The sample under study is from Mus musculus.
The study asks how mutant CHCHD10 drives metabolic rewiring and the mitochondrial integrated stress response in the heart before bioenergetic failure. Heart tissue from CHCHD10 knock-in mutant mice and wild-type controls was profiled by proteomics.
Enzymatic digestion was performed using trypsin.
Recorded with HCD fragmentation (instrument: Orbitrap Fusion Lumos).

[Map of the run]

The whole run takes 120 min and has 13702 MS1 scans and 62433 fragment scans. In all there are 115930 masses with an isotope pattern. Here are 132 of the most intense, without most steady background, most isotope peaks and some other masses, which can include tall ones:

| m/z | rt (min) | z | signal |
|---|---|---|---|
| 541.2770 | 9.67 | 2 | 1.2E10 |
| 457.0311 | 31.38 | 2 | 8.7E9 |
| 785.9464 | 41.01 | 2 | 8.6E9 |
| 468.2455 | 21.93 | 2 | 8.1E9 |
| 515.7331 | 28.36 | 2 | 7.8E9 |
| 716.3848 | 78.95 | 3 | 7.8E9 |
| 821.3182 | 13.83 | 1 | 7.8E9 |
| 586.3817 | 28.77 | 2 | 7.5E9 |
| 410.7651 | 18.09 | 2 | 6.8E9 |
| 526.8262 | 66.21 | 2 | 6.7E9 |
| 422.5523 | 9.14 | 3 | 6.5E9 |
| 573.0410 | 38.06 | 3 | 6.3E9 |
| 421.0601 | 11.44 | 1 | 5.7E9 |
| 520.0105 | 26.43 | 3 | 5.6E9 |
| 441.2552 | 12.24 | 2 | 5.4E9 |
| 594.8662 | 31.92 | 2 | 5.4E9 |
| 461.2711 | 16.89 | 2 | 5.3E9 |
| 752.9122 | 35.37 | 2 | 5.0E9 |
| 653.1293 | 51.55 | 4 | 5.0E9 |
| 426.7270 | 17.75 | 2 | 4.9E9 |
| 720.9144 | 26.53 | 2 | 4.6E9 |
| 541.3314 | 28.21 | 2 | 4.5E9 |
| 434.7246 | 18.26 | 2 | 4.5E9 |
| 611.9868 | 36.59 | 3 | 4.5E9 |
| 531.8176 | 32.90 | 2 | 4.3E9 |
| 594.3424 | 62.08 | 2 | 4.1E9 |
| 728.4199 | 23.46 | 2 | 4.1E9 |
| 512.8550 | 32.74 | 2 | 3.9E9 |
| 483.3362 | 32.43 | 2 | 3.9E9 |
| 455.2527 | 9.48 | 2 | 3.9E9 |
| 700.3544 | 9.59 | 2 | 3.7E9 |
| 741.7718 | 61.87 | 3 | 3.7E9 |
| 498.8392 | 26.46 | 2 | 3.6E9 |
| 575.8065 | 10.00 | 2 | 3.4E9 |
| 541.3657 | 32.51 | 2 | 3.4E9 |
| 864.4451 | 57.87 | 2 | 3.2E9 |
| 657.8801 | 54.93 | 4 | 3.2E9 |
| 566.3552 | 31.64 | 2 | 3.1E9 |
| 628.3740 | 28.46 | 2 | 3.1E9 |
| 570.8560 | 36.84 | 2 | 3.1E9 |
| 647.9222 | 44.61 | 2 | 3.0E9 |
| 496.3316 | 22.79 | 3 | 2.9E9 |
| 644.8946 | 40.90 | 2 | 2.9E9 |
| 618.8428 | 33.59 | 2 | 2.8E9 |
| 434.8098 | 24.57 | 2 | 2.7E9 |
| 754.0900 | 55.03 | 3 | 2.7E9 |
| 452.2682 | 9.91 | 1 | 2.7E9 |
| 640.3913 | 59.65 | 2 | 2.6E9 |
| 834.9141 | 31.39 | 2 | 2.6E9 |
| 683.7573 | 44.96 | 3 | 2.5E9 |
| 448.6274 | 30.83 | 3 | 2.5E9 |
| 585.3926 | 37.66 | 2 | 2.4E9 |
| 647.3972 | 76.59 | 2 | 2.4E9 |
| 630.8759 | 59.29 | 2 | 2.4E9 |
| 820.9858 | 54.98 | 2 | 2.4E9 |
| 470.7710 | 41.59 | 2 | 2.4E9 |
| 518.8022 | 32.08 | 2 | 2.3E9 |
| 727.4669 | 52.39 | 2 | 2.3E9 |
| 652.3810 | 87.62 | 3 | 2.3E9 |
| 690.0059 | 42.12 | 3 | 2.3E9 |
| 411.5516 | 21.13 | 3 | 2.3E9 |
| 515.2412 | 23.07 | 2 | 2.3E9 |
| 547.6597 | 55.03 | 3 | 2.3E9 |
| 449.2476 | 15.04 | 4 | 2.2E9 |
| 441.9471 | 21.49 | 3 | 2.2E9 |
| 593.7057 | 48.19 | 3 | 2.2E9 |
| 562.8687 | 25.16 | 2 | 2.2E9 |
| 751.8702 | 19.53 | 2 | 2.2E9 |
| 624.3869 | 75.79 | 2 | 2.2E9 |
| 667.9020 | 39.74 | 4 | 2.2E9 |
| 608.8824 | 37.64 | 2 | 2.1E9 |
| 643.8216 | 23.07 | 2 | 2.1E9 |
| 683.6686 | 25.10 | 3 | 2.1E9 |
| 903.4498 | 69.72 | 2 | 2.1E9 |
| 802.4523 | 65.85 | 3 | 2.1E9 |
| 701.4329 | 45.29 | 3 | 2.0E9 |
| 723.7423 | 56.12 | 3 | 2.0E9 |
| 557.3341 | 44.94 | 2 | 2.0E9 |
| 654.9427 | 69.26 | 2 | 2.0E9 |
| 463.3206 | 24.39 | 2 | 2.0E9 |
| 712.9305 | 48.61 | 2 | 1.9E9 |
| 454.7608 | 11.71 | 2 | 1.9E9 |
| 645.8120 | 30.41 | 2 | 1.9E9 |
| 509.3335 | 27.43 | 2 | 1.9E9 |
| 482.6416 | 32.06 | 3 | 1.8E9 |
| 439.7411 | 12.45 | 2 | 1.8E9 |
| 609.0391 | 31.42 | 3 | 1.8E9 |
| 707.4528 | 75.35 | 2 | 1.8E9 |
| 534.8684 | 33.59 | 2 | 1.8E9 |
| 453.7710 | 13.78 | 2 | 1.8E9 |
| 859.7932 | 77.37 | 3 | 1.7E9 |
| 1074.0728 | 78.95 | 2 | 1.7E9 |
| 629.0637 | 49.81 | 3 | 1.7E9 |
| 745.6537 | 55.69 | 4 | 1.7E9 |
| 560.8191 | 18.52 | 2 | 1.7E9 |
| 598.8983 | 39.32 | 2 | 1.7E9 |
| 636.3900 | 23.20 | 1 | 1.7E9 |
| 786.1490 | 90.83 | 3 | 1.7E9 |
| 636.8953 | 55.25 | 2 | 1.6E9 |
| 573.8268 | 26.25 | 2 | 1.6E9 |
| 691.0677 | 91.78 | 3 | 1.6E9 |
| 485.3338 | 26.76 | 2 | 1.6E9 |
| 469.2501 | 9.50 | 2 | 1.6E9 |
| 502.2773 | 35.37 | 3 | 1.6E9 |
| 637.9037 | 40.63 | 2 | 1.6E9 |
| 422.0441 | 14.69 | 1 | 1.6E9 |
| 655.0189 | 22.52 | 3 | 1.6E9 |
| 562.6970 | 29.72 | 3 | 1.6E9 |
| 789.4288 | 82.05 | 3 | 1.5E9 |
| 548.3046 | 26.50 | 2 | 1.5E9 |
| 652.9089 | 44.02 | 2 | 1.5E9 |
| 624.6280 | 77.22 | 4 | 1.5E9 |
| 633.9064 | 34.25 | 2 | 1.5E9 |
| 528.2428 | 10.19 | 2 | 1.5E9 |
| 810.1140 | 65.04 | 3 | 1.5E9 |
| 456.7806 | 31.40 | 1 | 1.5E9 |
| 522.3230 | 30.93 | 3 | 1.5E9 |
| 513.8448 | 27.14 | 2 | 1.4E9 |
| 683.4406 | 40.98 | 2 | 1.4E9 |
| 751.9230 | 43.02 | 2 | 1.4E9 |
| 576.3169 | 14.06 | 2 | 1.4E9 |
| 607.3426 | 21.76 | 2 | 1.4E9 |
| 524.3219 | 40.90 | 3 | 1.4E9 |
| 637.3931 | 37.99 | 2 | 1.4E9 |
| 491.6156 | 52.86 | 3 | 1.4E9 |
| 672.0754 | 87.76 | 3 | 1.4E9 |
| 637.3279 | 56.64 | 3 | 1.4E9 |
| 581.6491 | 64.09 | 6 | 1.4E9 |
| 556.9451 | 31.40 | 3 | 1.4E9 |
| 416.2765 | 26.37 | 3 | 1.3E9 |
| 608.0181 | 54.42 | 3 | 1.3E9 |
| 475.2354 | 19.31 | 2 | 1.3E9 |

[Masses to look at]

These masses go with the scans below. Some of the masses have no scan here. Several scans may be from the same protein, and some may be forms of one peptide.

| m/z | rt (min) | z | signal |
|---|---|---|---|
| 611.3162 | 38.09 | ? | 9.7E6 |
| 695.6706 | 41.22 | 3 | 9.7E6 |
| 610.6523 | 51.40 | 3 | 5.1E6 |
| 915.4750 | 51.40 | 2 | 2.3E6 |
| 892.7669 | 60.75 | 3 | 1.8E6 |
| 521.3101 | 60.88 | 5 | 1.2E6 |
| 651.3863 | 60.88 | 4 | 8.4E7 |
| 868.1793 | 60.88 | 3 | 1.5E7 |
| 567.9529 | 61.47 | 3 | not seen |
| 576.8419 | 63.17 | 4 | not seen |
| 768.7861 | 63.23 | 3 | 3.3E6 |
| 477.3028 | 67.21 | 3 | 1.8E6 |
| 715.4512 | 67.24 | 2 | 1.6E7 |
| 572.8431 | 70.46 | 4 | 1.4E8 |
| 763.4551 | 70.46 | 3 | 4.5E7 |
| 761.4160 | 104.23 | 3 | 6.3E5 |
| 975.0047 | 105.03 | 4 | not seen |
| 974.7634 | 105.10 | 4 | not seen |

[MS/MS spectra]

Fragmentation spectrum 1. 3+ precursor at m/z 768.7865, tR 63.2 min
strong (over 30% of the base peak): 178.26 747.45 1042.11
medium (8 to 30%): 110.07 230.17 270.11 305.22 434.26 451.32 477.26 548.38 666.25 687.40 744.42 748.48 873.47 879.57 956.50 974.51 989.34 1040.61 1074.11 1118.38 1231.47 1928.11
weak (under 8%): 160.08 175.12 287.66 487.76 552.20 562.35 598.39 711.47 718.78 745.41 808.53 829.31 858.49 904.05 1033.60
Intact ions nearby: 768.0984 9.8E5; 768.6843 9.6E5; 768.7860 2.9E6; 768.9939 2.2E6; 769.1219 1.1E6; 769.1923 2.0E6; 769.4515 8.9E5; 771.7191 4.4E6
Hits:
1. [TMTpro]-EM[Oxidation]VELPLRHPALFK[TMTpro] - probable
Fragment matches: 747.45 -> precursor-CH4SO(3+), 451.32 -> y1, 110.07 -> imm H, 879.57 -> y5, 748.48 -> y10(2+), 434.26 -> b1, 305.22 -> tag ion, 598.39 -> y2, 745.41 -> b4-CH4SO, 858.49 -> b5-CH4SO, 711.47 -> y3

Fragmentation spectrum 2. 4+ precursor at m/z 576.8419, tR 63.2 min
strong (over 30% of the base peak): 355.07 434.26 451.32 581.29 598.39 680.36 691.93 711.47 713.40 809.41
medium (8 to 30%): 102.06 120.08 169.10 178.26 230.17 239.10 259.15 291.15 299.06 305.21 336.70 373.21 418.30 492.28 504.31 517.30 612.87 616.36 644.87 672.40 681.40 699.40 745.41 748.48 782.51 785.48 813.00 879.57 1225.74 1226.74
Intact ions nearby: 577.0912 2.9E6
The same neutral mass as scan 1, at another charge and at about the same time. The peaks in common include scan 1's b1, y1, y2, y3, y5 and y10(2+).
Hits:
1. [TMTpro]-EM[Oxidation]VELPLRHPALFK[TMTpro] - secure
Fragment matches: 691.93 -> y9(2+), 451.32 -> y1, 598.39 -> y2, 581.29 -> b2, 713.40 -> b9(2+), 711.47 -> y3, 809.41 -> b4, 434.26 -> b1, 680.36 -> b3, 644.87 -> b8(2+), 748.48 -> y10(2+), 745.41 -> b4-CH4SO, 120.08 -> imm F, 672.40 -> int. PLRHPA, 169.10 -> int. PA, 102.06 -> imm E, 305.21 -> tag ion, 782.51 -> y4, 813.00 -> y11(2+), 517.30 -> b2-CH4SO, 616.36 -> b3-CH4SO, 504.31 -> int. PLRH, 879.57 -> y5

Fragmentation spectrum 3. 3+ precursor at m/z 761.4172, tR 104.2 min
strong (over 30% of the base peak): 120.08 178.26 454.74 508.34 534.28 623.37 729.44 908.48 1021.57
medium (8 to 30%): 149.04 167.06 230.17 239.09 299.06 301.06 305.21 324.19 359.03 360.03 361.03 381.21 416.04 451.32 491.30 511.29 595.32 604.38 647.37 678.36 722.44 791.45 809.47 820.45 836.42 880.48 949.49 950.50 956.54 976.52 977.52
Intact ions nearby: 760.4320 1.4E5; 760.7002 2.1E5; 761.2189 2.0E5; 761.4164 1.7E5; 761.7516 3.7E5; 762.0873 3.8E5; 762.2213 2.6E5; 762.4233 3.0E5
Hits:
1. [TMTpro]-GGDINFLFTGFSVN[Deamidated]GK[TMTpro] - secure
Fragment matches: 623.37 -> y3, 120.08 -> imm F, 908.48 -> b6, 508.34 -> y2, 534.28 -> b3, 1021.57 -> b7, 809.47 -> y5, 647.37 -> b4, 451.32 -> y1, 722.44 -> y4, 880.48 -> a6, 305.21 -> tag ion, 956.54 -> y6

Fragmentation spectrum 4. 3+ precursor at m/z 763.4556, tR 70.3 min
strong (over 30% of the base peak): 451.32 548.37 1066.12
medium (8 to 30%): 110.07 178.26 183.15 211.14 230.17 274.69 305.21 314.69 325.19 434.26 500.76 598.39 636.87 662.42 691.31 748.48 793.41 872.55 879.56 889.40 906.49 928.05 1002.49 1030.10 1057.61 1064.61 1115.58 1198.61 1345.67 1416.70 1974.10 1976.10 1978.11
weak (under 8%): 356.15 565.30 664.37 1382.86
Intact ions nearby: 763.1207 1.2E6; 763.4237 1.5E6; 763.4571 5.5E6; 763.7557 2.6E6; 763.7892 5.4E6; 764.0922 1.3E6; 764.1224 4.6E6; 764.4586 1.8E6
Compared with scan 1, the neutral mass is about 15.99 Da lighter. Recurring here: scan 1's b1, y1, y2, y5 and y10(2+).
Hits:
1. [TMTpro]-EMVELPLRHPALFK[TMTpro] - secure
Fragment matches: 451.32 -> y1, 793.41 -> b4, 879.56 -> y5, 906.49 -> b5, 748.48 -> y10(2+), 434.26 -> b1, 636.87 -> b8(2+), 305.21 -> tag ion, 110.07 -> imm H, 598.39 -> y2, 928.05 -> y13(2+), 565.30 -> b2, 664.37 -> b3, 1382.86 -> y9

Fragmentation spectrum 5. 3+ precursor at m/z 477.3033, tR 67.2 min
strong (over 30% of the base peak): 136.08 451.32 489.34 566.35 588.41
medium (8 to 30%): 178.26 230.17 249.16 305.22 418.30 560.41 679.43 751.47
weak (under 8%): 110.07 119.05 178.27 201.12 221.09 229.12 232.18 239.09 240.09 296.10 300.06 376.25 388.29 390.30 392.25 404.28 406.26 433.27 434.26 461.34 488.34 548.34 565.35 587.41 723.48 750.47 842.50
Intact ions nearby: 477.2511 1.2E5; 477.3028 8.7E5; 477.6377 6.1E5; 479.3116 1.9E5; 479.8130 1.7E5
Hits:
1. [TMTpro]-LAVYIDK[TMTpro] - secure
Fragment matches: 588.41 -> b3, 136.08 -> imm Y, 489.34 -> b2, 566.35 -> y2, 451.32 -> y1, 751.47 -> b4, 418.30 -> b1, 679.43 -> y3, 560.41 -> a3, 305.22 -> tag ion, 723.48 -> a4, 390.30 -> a1, 548.34 -> y2-H2O, 842.50 -> y4, 229.12 -> int. ID, 461.34 -> a2, 201.12 -> int. ID-CO

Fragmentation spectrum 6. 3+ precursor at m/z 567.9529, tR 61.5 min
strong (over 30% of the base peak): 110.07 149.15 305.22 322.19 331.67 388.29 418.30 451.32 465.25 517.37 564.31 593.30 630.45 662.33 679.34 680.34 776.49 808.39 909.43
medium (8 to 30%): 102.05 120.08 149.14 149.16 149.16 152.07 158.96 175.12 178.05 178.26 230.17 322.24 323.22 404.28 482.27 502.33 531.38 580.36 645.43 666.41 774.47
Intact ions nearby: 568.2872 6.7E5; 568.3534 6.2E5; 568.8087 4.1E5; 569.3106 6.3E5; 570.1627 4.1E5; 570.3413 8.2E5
Hits:
1. [TMTpro]-C[Carbamidomethyl]QSLTEDLEFR - secure
Fragment matches: 909.43 -> y7, 680.34 -> b3, 465.25 -> b1, 564.31 -> y4, 662.33 -> b3-H2O, 679.34 -> y5, 305.22 -> tag ion, 322.19 -> y2, 808.39 -> y6, 593.30 -> b2, 175.12 -> y1, 102.05 -> imm E, 120.08 -> imm F

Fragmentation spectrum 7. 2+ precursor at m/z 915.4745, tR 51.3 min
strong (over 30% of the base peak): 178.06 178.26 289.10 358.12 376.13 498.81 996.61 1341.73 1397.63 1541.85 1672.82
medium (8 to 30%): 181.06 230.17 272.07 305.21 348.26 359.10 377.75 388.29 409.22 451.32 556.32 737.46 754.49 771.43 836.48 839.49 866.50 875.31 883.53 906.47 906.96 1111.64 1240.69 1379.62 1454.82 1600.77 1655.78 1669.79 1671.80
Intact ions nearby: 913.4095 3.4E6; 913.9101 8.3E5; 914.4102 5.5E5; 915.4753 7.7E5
Hits:
1. C[Carbamidomethyl]QSLTEDLEFRK[TMTpro] - secure
Fragment matches: 1341.73 -> y8, 289.10 -> b2, 376.13 -> b3, 358.12 -> b3-H2O, 1541.85 -> y10, 996.61 -> y5, 1111.64 -> y6, 754.49 -> y3, 451.32 -> y1, 1240.69 -> y7, 771.43 -> y10(2+), 737.46 -> y3-NH3, 906.96 -> precursor-NH3(2+), 305.21 -> tag ion, 556.32 -> y6(2+), 1454.82 -> y9, 1379.62 -> b11, 883.53 -> y4, 272.07 -> b2-NH3, 866.50 -> y4-NH3, 906.47 -> precursor-H2O(2+), 359.10 -> b3-NH3

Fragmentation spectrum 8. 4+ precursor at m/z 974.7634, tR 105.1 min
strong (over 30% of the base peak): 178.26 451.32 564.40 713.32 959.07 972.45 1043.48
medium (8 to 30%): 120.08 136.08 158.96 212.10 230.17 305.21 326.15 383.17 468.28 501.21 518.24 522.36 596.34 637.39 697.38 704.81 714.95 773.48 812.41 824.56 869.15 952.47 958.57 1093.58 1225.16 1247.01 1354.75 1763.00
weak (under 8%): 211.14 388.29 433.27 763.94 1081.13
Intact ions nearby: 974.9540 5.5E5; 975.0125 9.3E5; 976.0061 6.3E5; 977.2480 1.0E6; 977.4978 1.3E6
Hits:
1. [TMTpro]-YQTDC[Carbamidomethyl]APNNGYFMIPLYDK[TMTpro]GDFILK[TMTpro] - secure
Fragment matches: 1043.48 -> b6, 959.07 -> y11(2+), 972.45 -> b5, 451.32 -> y1, 564.40 -> y2, 812.41 -> b4, 468.28 -> b1, 596.34 -> b2, 305.21 -> tag ion, 383.17 -> int. PNNG, 714.95 -> y7(2+), 824.56 -> y4, 326.15 -> int. PNN, 212.10 -> int. PN, 120.08 -> imm F, 136.08 -> imm Y, 697.38 -> b3, 211.14 -> int. IP, 1081.13 -> y13(2+)

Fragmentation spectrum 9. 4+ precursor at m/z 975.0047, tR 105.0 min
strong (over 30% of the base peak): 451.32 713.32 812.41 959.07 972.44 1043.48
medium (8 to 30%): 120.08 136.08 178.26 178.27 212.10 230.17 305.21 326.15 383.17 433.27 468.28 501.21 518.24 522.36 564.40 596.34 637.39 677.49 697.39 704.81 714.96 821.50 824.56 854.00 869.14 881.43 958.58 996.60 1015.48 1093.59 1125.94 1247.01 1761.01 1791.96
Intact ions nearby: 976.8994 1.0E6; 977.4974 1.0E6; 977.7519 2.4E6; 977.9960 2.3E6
Relative to scan 8, the neutral mass is about 0.97 Da heavier. The peaks in common include scan 8's b4, b5, b6, y1, y2, y4, y7(2+) and y11(2+).
Hits:
1. [TMTpro]-YQTDC[Carbamidomethyl]APNN[Deamidated]GYFMIPLYDK[TMTpro]GDFILK[TMTpro] - uncertain
2. [TMTpro]-YQTDC[Carbamidomethyl]APNNGYFMIPLYDK[TMTpro]GDFILK[TMTpro] isolated at M+1 - outside chance
3. [TMTpro]-YQTDC[Carbamidomethyl]APN[Deamidated]NGYFMIPLYDK[TMTpro]GDFILK[TMTpro] - outside chance
The extra dalton could be deamidation or an isotope peak.
Fragment matches (first sequence): 1043.48 -> b6, 959.07 -> y11(2+), 451.32 -> y1, 972.44 -> b5, 812.41 -> b4, 564.40 -> y2, 596.34 -> b2, 1015.48 -> a6, 468.28 -> b1, 305.21 -> tag ion, 212.10 -> int. PN, 824.56 -> y4, 854.00 -> y9(2+), 714.96 -> y7(2+), 136.08 -> imm Y, 996.60 -> y6, 677.49 -> y3, 697.39 -> b3, 120.08 -> imm F

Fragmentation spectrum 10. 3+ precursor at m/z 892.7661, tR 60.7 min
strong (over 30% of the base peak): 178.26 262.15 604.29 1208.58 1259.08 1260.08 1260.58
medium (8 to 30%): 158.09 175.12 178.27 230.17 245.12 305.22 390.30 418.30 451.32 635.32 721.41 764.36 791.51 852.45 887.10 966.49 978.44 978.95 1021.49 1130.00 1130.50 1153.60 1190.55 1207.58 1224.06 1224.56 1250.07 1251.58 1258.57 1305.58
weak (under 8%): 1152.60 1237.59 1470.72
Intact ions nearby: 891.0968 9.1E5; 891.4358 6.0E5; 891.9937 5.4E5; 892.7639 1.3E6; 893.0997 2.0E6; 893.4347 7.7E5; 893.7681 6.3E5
Hits:
1. [TMTpro]-LSSEMNTSTVN[Deamidated]SAREELMESR - probable
Fragment matches: 262.15 -> y2, 604.29 -> y10(2+), 1208.58 -> y10+i, 721.41 -> b4, 1130.50 -> y20(2+)+i, 1251.58 -> b20(2+), 175.12 -> y1, 1207.58 -> y10, 887.10 -> precursor-NH3(3+), 418.30 -> b1, 978.95 -> y17(2+)+i, 1190.55 -> y10-NH3, 635.32 -> y5, 1130.00 -> y20(2+), 305.22 -> tag ion, 966.49 -> b6, 852.45 -> b5, 390.30 -> a1, 158.09 -> y1-NH3, 1021.49 -> b16(2+), 245.12 -> y2-NH3, 978.44 -> y17(2+), 1305.58 -> y11-NH3, 764.36 -> y6

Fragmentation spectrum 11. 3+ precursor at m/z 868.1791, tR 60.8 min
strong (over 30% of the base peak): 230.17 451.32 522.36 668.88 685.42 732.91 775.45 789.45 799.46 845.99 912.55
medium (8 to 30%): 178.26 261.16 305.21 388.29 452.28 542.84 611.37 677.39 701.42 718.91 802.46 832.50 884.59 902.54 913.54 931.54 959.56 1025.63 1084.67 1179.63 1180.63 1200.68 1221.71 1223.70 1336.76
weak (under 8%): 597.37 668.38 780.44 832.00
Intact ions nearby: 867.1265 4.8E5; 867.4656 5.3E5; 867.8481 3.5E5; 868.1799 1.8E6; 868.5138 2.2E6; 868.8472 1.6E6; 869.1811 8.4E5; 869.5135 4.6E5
Hits:
1. [TMTpro]-FK[TMTpro]AEHDQLLLNYAK[TMTpro] - secure
Fragment matches: 732.91 -> b7(2+), 668.88 -> b6(2+), 789.45 -> b8(2+), 799.46 -> y4, 522.36 -> y2, 451.32 -> y1, 845.99 -> b9(2+), 685.42 -> y3, 912.55 -> y5, 305.21 -> tag ion, 1025.63 -> y6, 611.37 -> b5(2+), 959.56 -> b11(2+), 542.84 -> b4(2+), 902.54 -> b10(2+), 1084.67 -> b4, 452.28 -> b1, 1336.76 -> b6, 884.59 -> b2, 780.44 -> b8-H2O(2+)

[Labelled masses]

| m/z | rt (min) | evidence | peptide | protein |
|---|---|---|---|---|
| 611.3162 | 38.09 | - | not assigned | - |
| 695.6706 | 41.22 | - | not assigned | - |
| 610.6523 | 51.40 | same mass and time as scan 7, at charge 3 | C[Carbamidomethyl]QSLTEDLEFRK[TMTpro] | Lmnb1 |
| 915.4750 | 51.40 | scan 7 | C[Carbamidomethyl]QSLTEDLEFRK[TMTpro] | Lmnb1 |
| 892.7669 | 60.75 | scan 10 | [TMTpro]-LSSEMNTSTVN[Deamidated]SAREELMESR | Lmnb1 |
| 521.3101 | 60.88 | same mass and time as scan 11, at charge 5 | [TMTpro]-FK[TMTpro]AEHDQLLLNYAK[TMTpro] | Lmnb1 |
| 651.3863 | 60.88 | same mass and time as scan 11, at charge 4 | [TMTpro]-FK[TMTpro]AEHDQLLLNYAK[TMTpro] | Lmnb1 |
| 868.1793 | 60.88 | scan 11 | [TMTpro]-FK[TMTpro]AEHDQLLLNYAK[TMTpro] | Lmnb1 |
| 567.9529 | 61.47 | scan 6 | [TMTpro]-C[Carbamidomethyl]QSLTEDLEFR | Lmnb1 |
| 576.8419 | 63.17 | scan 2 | [TMTpro]-EM[Oxidation]VELPLRHPALFK[TMTpro] | Vcp |
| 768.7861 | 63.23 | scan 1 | [TMTpro]-EM[Oxidation]VELPLRHPALFK[TMTpro] | Vcp |
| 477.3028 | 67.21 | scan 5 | [TMTpro]-LAVYIDK[TMTpro] | Lmnb1 |
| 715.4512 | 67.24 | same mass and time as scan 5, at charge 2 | [TMTpro]-LAVYIDK[TMTpro] | Lmnb1 |
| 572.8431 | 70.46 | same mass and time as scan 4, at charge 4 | [TMTpro]-EMVELPLRHPALFK[TMTpro] | Vcp |
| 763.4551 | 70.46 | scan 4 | [TMTpro]-EMVELPLRHPALFK[TMTpro] | Vcp |
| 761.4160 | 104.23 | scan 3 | [TMTpro]-GGDINFLFTGFSVN[Deamidated]GK[TMTpro] | Nomo1 |
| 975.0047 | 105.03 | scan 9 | [TMTpro]-YQTDC[Carbamidomethyl]APNN[Deamidated]GYFMIPLYDK[TMTpro]GDFILK[TMTpro] (uncertain) | Nomo1 |
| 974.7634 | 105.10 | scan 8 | [TMTpro]-YQTDC[Carbamidomethyl]APNNGYFMIPLYDK[TMTpro]GDFILK[TMTpro] | Nomo1 |

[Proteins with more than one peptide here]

- Scans 3, 8 and 9: 2 peptides of BOS complex subunit NOMO1 (Nomo1, Q6GQT9). These scans cover residues 59-83 and 111-126 of its 1214 residues.
- Scans 5, 6, 7, 10 and 11: 5 peptides of Lamin-B1 (Lmnb1, P14733). These scans cover residues 44-50, 111-124, 199-210 and 278-298 of its 588 residues.